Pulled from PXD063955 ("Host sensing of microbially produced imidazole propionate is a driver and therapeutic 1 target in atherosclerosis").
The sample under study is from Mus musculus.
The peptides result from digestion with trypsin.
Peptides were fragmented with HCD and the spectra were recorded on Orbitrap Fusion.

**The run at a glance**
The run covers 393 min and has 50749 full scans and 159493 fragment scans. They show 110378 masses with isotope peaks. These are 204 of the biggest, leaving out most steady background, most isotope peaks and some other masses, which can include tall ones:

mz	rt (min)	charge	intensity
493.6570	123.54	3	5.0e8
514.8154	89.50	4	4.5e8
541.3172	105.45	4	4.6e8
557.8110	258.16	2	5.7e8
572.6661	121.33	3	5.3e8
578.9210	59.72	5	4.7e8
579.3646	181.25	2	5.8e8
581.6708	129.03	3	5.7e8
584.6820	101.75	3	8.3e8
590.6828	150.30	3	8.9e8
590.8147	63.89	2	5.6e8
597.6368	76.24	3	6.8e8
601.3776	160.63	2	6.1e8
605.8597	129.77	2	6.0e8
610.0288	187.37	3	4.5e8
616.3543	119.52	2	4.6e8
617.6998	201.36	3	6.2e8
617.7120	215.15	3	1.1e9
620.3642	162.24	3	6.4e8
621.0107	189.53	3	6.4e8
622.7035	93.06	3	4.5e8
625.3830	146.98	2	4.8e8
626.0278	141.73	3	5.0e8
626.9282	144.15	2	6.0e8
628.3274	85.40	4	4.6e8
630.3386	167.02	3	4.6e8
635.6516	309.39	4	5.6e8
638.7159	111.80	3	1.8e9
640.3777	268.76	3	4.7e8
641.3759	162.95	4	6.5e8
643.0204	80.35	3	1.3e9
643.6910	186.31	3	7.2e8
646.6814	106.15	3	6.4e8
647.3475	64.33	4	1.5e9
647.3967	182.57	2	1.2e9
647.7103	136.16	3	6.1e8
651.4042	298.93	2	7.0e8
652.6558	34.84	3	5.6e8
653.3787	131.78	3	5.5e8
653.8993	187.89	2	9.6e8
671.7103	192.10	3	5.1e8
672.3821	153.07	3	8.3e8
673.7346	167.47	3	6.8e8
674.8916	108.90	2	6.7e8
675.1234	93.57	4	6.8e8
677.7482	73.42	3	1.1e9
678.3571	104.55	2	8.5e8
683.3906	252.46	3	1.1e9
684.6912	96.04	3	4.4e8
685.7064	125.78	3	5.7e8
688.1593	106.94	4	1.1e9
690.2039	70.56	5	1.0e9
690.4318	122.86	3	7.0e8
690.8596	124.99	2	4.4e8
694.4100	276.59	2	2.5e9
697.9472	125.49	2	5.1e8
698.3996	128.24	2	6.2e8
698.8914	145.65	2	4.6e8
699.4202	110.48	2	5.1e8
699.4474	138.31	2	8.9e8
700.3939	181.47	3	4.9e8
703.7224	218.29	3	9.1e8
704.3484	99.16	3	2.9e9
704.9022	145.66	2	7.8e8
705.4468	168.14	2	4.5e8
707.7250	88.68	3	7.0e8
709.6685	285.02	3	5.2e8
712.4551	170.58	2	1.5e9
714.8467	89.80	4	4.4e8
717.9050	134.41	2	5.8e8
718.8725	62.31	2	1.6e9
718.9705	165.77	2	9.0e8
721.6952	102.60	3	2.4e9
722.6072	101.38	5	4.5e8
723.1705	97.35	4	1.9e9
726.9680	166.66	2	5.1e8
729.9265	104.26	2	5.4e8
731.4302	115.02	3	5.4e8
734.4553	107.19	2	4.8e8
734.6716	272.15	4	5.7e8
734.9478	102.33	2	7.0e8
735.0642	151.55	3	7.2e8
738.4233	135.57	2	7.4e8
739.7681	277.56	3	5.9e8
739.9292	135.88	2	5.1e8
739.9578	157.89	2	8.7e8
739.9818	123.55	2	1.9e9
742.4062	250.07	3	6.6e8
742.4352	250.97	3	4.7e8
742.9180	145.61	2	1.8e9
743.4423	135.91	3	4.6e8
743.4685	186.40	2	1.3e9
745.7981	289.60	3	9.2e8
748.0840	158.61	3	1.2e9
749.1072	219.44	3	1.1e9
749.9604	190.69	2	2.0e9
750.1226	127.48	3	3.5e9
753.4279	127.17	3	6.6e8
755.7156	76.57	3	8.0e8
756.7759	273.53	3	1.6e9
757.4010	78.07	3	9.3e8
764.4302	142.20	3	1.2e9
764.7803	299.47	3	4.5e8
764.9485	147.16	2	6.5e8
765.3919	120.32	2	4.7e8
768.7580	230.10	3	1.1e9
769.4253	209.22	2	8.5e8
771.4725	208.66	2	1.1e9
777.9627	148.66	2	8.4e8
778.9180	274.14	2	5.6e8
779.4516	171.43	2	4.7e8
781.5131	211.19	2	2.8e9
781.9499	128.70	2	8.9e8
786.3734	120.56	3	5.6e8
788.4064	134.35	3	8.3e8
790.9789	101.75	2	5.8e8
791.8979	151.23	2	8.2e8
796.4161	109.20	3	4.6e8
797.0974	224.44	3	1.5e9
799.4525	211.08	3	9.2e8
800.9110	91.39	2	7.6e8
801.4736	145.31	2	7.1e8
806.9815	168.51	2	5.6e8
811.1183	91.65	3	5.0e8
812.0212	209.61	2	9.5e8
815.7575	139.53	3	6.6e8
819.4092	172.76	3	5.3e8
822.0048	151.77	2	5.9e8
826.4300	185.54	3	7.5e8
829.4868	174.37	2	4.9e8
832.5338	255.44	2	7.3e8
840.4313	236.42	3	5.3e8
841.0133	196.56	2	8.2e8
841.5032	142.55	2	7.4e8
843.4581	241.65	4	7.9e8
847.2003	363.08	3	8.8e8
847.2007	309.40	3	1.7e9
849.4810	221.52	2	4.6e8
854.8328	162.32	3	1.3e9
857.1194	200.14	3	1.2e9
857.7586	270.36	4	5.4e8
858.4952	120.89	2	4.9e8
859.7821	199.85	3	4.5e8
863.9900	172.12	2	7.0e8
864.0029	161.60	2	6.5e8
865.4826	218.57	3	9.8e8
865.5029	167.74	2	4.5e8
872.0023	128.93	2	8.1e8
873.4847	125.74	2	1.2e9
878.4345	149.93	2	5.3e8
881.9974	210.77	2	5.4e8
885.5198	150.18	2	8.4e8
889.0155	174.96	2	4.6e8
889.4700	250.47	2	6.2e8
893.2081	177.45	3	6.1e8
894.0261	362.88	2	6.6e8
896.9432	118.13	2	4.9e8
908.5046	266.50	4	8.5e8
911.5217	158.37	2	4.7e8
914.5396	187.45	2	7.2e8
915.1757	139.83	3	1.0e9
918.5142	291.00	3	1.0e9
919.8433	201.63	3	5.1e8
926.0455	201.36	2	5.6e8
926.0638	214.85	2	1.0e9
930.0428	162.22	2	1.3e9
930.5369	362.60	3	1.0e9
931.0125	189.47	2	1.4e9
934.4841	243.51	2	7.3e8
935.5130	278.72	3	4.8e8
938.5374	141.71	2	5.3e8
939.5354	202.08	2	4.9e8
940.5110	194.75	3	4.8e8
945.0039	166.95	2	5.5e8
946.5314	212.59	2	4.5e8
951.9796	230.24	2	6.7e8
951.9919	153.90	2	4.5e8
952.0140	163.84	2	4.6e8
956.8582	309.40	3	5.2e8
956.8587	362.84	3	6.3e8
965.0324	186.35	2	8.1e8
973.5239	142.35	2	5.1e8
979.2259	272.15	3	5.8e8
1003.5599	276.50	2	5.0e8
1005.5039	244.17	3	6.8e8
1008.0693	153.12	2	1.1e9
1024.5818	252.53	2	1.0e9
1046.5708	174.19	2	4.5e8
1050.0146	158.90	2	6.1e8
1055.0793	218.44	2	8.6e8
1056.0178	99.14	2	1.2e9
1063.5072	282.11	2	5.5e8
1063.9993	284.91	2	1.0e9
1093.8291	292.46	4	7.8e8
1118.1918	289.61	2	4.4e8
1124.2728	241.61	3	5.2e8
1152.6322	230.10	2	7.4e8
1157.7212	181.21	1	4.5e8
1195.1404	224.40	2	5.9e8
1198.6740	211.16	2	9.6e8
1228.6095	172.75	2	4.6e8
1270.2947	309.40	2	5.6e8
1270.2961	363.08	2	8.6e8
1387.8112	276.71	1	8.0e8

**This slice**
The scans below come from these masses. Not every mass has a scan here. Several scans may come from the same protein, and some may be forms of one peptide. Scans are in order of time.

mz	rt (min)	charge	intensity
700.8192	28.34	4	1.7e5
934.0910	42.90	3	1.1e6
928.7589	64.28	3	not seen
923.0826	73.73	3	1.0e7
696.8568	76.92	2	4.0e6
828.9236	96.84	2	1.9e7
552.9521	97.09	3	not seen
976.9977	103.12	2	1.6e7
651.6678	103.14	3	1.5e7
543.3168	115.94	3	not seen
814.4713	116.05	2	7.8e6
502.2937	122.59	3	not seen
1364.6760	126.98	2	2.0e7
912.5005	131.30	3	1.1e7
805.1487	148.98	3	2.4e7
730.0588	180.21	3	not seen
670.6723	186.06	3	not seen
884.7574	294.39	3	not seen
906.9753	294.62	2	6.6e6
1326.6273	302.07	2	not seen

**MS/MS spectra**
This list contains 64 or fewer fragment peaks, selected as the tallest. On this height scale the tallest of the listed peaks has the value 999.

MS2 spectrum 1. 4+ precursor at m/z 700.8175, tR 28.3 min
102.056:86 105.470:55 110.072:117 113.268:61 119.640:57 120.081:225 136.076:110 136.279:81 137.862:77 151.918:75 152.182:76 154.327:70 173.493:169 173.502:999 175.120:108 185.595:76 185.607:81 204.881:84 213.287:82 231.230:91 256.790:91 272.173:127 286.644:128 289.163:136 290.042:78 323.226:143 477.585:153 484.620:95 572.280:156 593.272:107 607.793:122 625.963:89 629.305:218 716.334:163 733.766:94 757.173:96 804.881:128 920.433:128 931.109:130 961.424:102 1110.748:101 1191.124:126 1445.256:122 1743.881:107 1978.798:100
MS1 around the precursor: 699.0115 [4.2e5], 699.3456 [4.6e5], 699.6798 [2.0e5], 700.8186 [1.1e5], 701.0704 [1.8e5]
Rank 1: [TMTpro]-QDHPSSM[Oxidation]GVYGQESGGFSGPGENR, 90%
Assigned peaks:
immonium E	102.06
immonium H	110.07
immonium F	120.08
immonium Y	136.08
y1	175.12
y5(2+)	286.64
y2	289.16
y5	572.28
y6	629.31
y7	716.33
y9	920.43

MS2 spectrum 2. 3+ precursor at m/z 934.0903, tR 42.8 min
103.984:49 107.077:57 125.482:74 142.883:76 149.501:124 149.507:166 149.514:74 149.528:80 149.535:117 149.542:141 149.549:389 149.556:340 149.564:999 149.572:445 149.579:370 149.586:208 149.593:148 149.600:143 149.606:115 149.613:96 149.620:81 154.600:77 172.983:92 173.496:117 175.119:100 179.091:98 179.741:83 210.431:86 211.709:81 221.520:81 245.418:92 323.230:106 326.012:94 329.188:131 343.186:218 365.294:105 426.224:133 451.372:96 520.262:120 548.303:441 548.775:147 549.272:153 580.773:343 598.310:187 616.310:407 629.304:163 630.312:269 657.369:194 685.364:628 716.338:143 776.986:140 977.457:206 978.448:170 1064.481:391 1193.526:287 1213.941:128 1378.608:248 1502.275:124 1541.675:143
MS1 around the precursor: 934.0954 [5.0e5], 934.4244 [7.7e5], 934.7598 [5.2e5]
The same neutral mass as scan 1, at another charge, but 15 min later. Shared peaks include scan 1's y1, y6 and y7.
Rank 1: [TMTpro]-QDHPSSM[Oxidation]GVYGQESGGFSGPGENR, 90%
Assigned peaks:
y1	175.12
b3(2+)	343.19
b5-18(2+)	426.22
b2	548.30
b8(2+)	580.77
y6	629.30
b9(2+)	630.31
a3	657.37
b3	685.36
y7	716.34
y10	977.46
y11	1064.48
y12	1193.53
y14	1378.61
y15	1541.68

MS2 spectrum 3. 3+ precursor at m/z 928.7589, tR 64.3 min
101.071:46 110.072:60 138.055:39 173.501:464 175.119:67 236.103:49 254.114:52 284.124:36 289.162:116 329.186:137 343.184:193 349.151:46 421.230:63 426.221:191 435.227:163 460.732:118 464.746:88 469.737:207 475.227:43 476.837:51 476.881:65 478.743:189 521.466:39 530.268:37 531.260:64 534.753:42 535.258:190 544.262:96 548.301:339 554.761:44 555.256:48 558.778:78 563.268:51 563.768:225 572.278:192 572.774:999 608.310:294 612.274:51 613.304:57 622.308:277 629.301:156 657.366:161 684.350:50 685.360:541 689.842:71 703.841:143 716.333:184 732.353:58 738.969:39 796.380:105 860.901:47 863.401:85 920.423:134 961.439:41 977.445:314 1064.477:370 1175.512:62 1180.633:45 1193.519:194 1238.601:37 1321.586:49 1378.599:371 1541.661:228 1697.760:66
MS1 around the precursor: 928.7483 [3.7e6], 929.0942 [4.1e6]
Relative to scan 1, this peptide measures about 15.99 Da lighter. Recurring here: scan 1's y1, y2, y5, y6, y7 and y9.
Rank 1: [TMTpro]-QDHPSSMGVYGQESGGFSGPGENR, 99%
Assigned peaks:
immonium Q	101.07
immonium H	110.07
y1	175.12
internal PGE	284.12
y2	289.16
b3(2+)	343.18
internal YGQ	349.15
b5-18(2+)	426.22
b5(2+)	435.23
b6-18(2+)	469.74
y4	475.23
b6(2+)	478.74
b7-18(2+)	535.26
b7(2+)	544.26
b2	548.30
y5-17	555.26
b8-18(2+)	563.77
y5	572.28
b8(2+)	572.77
y6-17	612.27
b9-18(2+)	613.30
b9(2+)	622.31
y6	629.30
a3	657.37
b3	685.36
b10(2+)	703.84
y7	716.33
b11(2+)	732.35
b12(2+)	796.38
b13(2+)	860.90
y8	863.40
y9	920.42
b16(2+)	961.44
y10	977.45
y11	1064.48
y12-18	1175.51
y12	1193.52
y13	1321.59
y14	1378.60
y15	1541.66
y17	1697.76

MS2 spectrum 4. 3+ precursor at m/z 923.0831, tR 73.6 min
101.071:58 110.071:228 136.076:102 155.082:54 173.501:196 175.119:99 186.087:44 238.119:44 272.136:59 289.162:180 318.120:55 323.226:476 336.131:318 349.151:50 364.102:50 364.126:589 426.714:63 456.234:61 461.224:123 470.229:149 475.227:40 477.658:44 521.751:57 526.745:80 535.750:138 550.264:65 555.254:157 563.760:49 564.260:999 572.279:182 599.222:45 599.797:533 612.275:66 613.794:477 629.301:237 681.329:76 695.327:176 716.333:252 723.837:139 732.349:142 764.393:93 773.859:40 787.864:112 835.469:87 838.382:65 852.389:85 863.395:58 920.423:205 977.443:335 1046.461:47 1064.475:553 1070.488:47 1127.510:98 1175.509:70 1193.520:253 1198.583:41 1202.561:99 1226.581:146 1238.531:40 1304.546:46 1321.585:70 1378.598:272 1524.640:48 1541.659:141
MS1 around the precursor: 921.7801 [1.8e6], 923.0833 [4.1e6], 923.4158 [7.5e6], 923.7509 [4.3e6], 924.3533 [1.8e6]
Relative to scan 3, the neutral mass is about 17.03 Da lighter. Recurring here: that scan's y8, y9, y10, y11, y12, y13, y14 and y15. Shifted by that mass, divided by the ion's charge: that scan's b5(2+) to 426.71, b6(2+) to 470.23, b7(2+) to 535.75, b8(2+) to 564.26, b9(2+) to 613.79.
Rank 1: [TMTpro]-Q[Ammonia-loss]DHPSSMGVYGQESGGFSGPGENR, 70%
Assigned peaks:
immonium Q	101.07
immonium H	110.07
immonium Y	136.08
internal GP	155.08
y1	175.12
internal GQ	186.09
y4(2+)	238.12
y2-17	272.14
y2	289.16
internal YGQ	349.15
b5(2+)	426.71
b6-18(2+)	461.22
b6(2+)	470.23
y4	475.23
b7-18(2+)	526.75
b7(2+)	535.75
y5-17	555.25
b8(2+)	564.26
y5	572.28
y6-17	612.28
b9(2+)	613.79
y6	629.30
b10(2+)	695.33
y7	716.33
b11(2+)	723.84
b12(2+)	787.86
b13(2+)	852.39
y8	863.40
y9	920.42
y10	977.44
y11-18	1046.46
y11	1064.48
b7	1070.49
b8	1127.51
y12	1193.52
a9	1198.58
b9	1226.58
y13-17	1304.55
y13	1321.59
y14	1378.60
y15-17	1524.64
y15	1541.66

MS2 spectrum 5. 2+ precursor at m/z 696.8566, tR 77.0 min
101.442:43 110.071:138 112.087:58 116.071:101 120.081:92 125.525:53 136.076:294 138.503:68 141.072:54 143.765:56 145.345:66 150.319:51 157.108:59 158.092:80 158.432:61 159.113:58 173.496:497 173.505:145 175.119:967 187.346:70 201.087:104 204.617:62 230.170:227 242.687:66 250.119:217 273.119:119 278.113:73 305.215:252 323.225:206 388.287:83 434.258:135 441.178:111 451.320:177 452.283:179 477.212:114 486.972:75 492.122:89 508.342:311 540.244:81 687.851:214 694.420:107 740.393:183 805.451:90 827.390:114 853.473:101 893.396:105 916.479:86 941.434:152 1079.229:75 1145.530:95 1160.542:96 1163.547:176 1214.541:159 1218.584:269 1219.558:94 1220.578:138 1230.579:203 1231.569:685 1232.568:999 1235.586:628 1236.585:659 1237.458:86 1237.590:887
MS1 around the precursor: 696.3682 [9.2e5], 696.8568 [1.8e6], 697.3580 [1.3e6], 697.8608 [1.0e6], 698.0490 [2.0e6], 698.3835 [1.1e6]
Rank 1: [TMTpro]-FNSSISYDR, 99%
Assigned peaks:
immonium R-17	112.09
immonium F	120.08
immonium Y	136.08
y1-18	157.11
y1-17	158.09
y1	175.12
y2-17	273.12
whole tag	305.22
b1	452.28
y4	540.24
parent-18(2+)	687.85
b4	740.39
y7	827.39
b5	853.47
y8	941.43
b8	1218.58

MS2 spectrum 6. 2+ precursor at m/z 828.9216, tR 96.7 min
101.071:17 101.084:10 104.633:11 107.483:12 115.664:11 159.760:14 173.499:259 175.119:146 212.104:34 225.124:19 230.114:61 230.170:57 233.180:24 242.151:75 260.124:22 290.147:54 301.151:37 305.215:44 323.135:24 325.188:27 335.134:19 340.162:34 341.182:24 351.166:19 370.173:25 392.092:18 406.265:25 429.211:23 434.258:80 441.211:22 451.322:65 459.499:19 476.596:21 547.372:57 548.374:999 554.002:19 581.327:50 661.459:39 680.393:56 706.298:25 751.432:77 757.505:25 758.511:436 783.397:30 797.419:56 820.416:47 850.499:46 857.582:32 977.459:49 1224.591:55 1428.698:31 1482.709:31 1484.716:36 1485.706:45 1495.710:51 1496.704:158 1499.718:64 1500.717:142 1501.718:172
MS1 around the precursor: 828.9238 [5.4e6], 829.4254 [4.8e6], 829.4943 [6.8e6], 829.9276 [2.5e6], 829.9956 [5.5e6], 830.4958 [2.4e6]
Rank 1: [TMTpro]-EFVAVTGTEEDR, 99%
Assigned peaks:
y1	175.12
y2	290.15
whole tag	305.22
a1	406.27
b1	434.26
b2	581.33
b3	680.39
y6	706.30
b4	751.43
parent-17(2+)	820.42
b5	850.50
y9	977.46

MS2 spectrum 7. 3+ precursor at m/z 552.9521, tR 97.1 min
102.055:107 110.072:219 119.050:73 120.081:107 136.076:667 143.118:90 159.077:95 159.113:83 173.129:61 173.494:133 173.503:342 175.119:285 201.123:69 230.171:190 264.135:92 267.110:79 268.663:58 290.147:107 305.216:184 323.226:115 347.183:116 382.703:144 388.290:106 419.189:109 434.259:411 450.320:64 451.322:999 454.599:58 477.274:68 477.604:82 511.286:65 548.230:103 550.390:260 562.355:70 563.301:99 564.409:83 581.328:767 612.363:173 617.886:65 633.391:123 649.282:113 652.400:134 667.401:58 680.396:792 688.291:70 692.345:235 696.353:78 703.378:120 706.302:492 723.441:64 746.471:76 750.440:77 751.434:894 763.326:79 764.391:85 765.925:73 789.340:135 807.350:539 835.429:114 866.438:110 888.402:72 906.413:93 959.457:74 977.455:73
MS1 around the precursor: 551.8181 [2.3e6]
Same neutral mass as scan 6, at another charge and at about the same time. The peaks in common include that scan's b1, b2, b3, b4, y1, y2, y6 and y9.
Rank 1: [TMTpro]-EFVAVTGTEEDR, 99%
Assigned peaks:
immonium E	102.06
immonium F	120.08
internal TG	159.08
internal VT-28	173.13
y1	175.12
internal VT	201.12
y2	290.15
whole tag	305.22
y3	419.19
b1	434.26
y4	548.23
b2	581.33
y5	649.28
a3	652.40
b3	680.40
y6-18	688.29
y6	706.30
a4	723.44
b4	751.43
y7-18	789.34
y7	807.35
y8-18	888.40
y8	906.41
y9	977.46

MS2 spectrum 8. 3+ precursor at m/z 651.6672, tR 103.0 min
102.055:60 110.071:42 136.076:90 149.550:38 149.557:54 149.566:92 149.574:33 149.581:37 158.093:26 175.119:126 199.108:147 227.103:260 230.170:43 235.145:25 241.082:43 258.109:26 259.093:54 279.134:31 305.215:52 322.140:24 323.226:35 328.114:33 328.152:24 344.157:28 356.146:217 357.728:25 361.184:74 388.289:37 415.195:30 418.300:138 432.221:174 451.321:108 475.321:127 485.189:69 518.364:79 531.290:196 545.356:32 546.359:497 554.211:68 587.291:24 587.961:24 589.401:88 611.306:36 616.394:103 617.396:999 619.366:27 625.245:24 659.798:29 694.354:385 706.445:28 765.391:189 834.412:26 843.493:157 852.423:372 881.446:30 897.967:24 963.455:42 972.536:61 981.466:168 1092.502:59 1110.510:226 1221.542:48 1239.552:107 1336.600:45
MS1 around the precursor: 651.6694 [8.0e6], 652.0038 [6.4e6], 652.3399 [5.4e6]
Rank 1: [TMTpro]-LGAAPEEESAYVAGER, 99%
Assigned peaks:
immonium E	102.06
immonium Y	136.08
y1-17	158.09
y1	175.12
internal PE-28	199.11
internal PE	227.10
internal EE-18	241.08
internal AGE	258.11
internal EE	259.09
whole tag	305.22
internal SAY	322.14
y3-17	344.16
internal PEE	356.15
y3	361.18
y4-17	415.20
b1	418.30
y4	432.22
b2	475.32
internal PEEE	485.19
a3	518.36
y5	531.29
b3	546.36
a4	589.40
b4	617.40
y12-18(2+)	659.80
y6	694.35
y7	765.39
y8-18	834.41
b6	843.49
y8	852.42
y9-18	963.46
b7	972.54
y9	981.47
y10-18	1092.50
y10	1110.51
y11-18	1221.54
y11	1239.55
y12	1336.60

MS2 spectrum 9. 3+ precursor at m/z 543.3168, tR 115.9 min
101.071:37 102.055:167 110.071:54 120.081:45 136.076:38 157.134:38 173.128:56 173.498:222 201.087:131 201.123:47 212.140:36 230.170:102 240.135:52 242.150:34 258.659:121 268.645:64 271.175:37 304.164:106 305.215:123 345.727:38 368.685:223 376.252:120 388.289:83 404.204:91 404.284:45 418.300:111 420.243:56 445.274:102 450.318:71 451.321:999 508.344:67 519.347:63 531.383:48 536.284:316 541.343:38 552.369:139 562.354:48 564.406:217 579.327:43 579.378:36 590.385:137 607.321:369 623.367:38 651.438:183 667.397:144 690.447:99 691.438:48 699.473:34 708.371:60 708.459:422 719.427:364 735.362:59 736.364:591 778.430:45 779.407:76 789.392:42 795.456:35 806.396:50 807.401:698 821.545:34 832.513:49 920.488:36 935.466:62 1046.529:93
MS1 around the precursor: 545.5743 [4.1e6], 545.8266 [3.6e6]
Rank 1: [TMTpro]-AC[Carbamidomethyl]AEALGSLK[TMTpro], 99%
Assigned peaks:
immonium E	102.06
internal SL-28	173.13
internal AE	201.09
internal SL	201.12
internal ALG	242.15
whole tag	305.22
y4-18(2+)	345.73
b1	376.25
y1	451.32
b2	536.28
y2	564.41
a3	579.33
b3	607.32
y3	651.44
y4-18	690.45
y4-17	691.44
a4	708.37
y4	708.46
b4	736.36
a5	779.41
b5-18	789.39
b5	807.40
y5	821.55
b6	920.49
b8-18	1046.53
Probably co-isolated: [TMTpro]-LTAELQDTK[TMTpro], 3+, precursor 542.99. Ions: b2 519.35, y2 552.37, b3 590.39, y3 667.40, b4 719.43, y4 795.46, b5 832.51

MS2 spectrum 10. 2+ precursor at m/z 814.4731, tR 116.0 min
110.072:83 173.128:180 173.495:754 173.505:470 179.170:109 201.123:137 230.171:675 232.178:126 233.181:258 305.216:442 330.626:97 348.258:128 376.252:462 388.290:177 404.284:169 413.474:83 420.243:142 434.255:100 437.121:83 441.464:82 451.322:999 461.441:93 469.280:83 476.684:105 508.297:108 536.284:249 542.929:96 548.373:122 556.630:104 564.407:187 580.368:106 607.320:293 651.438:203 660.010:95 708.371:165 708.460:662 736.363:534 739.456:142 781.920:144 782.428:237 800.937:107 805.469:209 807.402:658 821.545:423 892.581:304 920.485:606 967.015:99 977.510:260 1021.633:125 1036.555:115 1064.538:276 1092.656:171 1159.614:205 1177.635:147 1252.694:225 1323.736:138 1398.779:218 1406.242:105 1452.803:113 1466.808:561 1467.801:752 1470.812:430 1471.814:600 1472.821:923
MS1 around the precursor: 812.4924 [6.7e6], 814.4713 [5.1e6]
The same neutral mass as scan 9, in a different charge state and at about the same time. Recurring here: that scan's b4, b5, b6, y1, y2, y3, y4 and y5.
Rank 1: [TMTpro]-AC[Carbamidomethyl]AEALGSLK[TMTpro], 99%
Assigned peaks:
internal SL-28	173.13
internal SL	201.12
whole tag	305.22
a1	348.26
b1	376.25
y1	451.32
b2	536.28
y2	564.41
b3	607.32
y3	651.44
a4	708.37
y4	708.46
b4	736.36
parent-18(2+)	805.47
b5	807.40
y5	821.55
y6	892.58
b6	920.49
b7	977.51
y7	1021.63
b8	1064.54
y8	1092.66
b9-18	1159.61
b9	1177.64
y9	1252.69

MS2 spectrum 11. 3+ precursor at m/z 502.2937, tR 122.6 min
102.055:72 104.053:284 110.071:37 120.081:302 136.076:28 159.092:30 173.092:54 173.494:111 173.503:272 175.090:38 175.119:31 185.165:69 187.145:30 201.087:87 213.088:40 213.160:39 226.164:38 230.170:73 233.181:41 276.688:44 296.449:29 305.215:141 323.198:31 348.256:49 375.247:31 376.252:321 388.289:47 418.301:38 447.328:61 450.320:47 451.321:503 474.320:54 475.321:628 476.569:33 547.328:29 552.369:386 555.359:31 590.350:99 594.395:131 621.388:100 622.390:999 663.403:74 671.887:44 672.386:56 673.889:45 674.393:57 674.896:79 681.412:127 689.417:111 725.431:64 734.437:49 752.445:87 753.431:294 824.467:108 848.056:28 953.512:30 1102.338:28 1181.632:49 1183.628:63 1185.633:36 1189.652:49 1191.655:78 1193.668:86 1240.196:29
Rank 1: [TMTpro]-AVFMAETK[TMTpro], 99%
Assigned peaks:
immonium E	102.06
immonium M	104.05
immonium F	120.08
internal AE-28	173.09
internal AE	201.09
y1(2+)	226.16
y2(2+)	276.69
whole tag	305.22
a1	348.26
b1	376.25
a2	447.33
y1	451.32
b2	475.32
y2	552.37
a3	594.40
b3	622.39
y3-18	663.40
y3	681.41
a4	725.43
y4-18	734.44
y4	752.45
b4	753.43
b5	824.47
b6	953.51

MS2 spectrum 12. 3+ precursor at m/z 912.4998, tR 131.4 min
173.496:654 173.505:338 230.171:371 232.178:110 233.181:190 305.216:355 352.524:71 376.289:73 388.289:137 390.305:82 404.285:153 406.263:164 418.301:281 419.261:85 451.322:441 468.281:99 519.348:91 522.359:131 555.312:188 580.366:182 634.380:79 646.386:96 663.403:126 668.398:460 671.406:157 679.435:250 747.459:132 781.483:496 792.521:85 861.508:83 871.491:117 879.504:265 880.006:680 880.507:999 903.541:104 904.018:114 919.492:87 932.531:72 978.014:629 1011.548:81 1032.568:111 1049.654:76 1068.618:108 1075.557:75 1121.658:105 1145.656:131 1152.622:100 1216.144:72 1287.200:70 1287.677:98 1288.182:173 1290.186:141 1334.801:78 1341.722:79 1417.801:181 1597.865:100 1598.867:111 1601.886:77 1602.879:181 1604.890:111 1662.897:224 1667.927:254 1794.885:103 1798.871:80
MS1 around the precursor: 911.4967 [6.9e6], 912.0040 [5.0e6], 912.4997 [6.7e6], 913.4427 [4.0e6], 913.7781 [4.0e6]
Rank 1: [TMTpro]-YSLIPEEEEEK[TMTpro]EEAK[TMTpro], 99%
Assigned peaks:
whole tag	305.22
y1	451.32
b1	468.28
y2	522.36
b2	555.31
y3-17	634.38
b3	668.40
y6(2+)	671.41
b4	781.48
y11(2+)	978.01

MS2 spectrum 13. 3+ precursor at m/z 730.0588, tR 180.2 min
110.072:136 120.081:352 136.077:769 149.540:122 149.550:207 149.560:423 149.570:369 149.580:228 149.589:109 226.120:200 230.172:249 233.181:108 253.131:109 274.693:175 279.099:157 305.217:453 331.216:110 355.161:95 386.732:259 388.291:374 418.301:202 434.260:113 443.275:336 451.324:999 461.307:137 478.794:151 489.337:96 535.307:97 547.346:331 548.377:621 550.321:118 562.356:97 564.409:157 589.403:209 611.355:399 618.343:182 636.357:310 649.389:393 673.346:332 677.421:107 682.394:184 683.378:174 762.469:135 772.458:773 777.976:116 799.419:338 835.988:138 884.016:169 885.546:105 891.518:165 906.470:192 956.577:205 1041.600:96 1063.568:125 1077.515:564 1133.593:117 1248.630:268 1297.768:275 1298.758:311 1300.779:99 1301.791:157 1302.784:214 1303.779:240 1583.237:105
Rank 1: [TMTpro]-TGSVLEN[Deamidated]GVSDFEPK[TMTpro], 90%
Assigned peaks:
immonium F	120.08
y2(2+)	274.69
whole tag	305.22
y1	451.32
y2	548.38
b3	550.32
b4	649.39
y3	677.42
b5	762.47
b6	891.52
b8	1063.57

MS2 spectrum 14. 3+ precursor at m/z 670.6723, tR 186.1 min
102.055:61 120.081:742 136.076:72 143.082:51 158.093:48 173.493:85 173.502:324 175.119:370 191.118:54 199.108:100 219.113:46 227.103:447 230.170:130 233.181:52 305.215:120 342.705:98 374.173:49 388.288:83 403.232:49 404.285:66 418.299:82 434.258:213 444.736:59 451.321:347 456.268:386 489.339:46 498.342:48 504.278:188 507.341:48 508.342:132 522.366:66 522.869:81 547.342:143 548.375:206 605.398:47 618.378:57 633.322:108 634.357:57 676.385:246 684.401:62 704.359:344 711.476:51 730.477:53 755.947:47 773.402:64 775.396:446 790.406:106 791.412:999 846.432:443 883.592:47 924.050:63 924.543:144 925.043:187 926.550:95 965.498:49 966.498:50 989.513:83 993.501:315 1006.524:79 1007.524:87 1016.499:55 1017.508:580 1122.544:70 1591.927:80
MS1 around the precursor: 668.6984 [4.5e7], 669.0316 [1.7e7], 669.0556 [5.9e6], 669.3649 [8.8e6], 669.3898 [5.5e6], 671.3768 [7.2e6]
Rank 1: [TMTpro]-ELEDPEFAAAETLDR, 99%
Assigned peaks:
immonium E	102.06
immonium F	120.08
internal AA	143.08
y1-17	158.09
y1	175.12
internal FA-28	191.12
internal PE-28	199.11
internal FA	219.11
internal PE	227.10
whole tag	305.22
internal PEF	374.17
y3	403.23
b1	434.26
y4	504.28
b2	547.34
y5	633.32
b3	676.39
y6	704.36
b4-18	773.40
y7	775.40
b4	791.41
y8	846.43
a6	989.51
y9	993.50
b6	1017.51
y10	1122.54

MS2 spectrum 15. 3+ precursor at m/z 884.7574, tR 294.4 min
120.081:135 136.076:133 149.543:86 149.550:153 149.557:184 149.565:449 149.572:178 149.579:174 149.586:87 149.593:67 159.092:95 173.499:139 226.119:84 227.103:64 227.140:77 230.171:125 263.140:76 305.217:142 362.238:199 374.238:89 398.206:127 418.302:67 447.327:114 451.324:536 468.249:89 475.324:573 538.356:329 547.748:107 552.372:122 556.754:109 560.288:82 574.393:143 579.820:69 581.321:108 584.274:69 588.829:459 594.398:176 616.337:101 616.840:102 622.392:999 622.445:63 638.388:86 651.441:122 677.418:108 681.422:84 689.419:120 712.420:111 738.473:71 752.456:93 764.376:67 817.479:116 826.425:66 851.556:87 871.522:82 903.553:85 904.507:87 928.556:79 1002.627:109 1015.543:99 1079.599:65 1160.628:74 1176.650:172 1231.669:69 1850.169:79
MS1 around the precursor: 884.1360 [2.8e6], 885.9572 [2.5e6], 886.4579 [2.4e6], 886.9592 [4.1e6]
Rank 1: [Acetyl]-ALNGADVDDFTWEPPTEAETK[TMTpro], 90%
Assigned peaks:
immonium F	120.08
immonium W	159.09
b2	227.14
whole tag	305.22
b4	398.21
y1	451.32
y2	552.37
y8-18(2+)	579.82
b6	584.27
y8(2+)	588.83
y3	681.42
y4	752.46
y7	1079.60
y8	1176.65

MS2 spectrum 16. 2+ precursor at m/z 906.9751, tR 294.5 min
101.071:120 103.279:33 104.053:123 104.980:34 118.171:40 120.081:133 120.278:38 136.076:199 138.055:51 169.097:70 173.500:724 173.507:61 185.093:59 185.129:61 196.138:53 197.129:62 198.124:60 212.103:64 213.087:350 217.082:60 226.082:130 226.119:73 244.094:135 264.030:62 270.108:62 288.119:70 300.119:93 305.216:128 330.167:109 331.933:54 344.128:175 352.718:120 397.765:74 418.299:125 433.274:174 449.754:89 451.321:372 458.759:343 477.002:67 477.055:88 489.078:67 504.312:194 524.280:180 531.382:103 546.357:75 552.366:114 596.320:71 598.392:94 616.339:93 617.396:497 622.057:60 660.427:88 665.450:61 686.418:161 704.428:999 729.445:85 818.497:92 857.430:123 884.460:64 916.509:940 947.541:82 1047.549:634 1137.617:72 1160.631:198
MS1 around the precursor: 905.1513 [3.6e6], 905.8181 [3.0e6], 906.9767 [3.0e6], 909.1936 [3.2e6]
Rank 1: [TMTpro]-QALSPDMLATDLAY, 99%
Assigned peaks:
immonium Q	101.07
immonium M	104.05
immonium Y	136.08
internal SP	185.09
internal AL	185.13
internal PD	213.09
internal TD	217.08
internal ATD-18	270.11
internal ATD	288.12
internal SPD	300.12
whole tag	305.22
internal TDL	330.17
internal PDM	344.13
b1	433.27
b2	504.31
b3	617.40
b4-18	686.42
b4	704.43
b6	916.51
b7	1047.55
b8	1160.63

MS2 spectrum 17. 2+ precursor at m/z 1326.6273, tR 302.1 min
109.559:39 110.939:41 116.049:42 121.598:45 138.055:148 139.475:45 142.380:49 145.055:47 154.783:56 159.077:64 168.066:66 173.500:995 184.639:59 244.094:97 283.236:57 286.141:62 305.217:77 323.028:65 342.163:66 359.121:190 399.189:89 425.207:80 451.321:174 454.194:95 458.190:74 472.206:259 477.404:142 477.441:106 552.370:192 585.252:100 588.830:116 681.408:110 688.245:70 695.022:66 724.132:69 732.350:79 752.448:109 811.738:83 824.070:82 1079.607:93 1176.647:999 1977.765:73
The same neutral mass as scan 15, in a different charge state, but 8 min later. The peaks in common include that scan's y1, y2, y3, y4 and y8.
Rank 1: [Acetyl]-ALNGADVDDFTWEPPTEAETK[TMTpro], 90%
Assigned peaks:
internal GAD	244.09
internal ADV	286.14
whole tag	305.22
internal PTEA	399.19
internal EPPT	425.21
y1	451.32
y2	552.37
y3	681.41
y4	752.45
y8	1176.65

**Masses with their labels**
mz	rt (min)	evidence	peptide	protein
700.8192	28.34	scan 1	[TMTpro]-QDHPSSM[Oxidation]GVYGQESGGFSGPGENR	Ewsr1
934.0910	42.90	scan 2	[TMTpro]-QDHPSSM[Oxidation]GVYGQESGGFSGPGENR	Ewsr1
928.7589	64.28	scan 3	[TMTpro]-QDHPSSMGVYGQESGGFSGPGENR	Ewsr1
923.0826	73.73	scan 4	[TMTpro]-Q[Ammonia-loss]DHPSSMGVYGQESGGFSGPGENR (uncertain)	Ewsr1, if the peptide is right
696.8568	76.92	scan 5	[TMTpro]-FNSSISYDR	Asl
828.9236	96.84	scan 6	[TMTpro]-EFVAVTGTEEDR	Nsfl1c
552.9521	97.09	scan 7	[TMTpro]-EFVAVTGTEEDR	Nsfl1c
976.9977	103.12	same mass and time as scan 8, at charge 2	[TMTpro]-LGAAPEEESAYVAGER	Nsfl1c
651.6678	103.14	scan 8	[TMTpro]-LGAAPEEESAYVAGER	Nsfl1c
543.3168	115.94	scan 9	[TMTpro]-AC[Carbamidomethyl]AEALGSLK[TMTpro]	Znrd2
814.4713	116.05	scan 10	[TMTpro]-AC[Carbamidomethyl]AEALGSLK[TMTpro]	Znrd2
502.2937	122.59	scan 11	[TMTpro]-AVFMAETK[TMTpro]	Asl
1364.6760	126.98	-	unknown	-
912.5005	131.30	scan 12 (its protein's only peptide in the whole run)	[TMTpro]-YSLIPEEEEEK[TMTpro]EEAK[TMTpro]	Zcchc17 (rests on one peptide)
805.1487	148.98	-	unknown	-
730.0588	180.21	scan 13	[TMTpro]-TGSVLEN[Deamidated]GVSDFEPK[TMTpro]	Spats2
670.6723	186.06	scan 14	[TMTpro]-ELEDPEFAAAETLDR	Spats2
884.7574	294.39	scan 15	[Acetyl]-ALNGADVDDFTWEPPTEAETK[TMTpro]	Znrd2
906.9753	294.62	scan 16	[TMTpro]-QALSPDMLATDLAY	Asl
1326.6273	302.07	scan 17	[Acetyl]-ALNGADVDDFTWEPPTEAETK[TMTpro]	Znrd2

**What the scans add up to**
- Scans 5, 11 and 16: 3 peptides of Argininosuccinate lyase (Asl, Q91YI0). These scans cover residues 24-32, 362-375 and 394-401 of its 464 residues.
- Scans 6, 7 and 8: 2 peptides of NSFL1 cofactor p47 (Nsfl1c, Q9CZ44). These scans cover residues 11-22 and 157-172 of its 370 residues.
- Scans 9, 10, 15 and 17: 2 peptides of Protein ZNRD2 (Znrd2, P56873). These scans cover residues 2-22 and 186-195 of its 199 residues.
- Scans 13 and 14: 2 peptides of Spermatogenesis-associated serine-rich protein 2 (Spats2, Q8K1N4). These scans cover residues 159-188 of its 545 residues.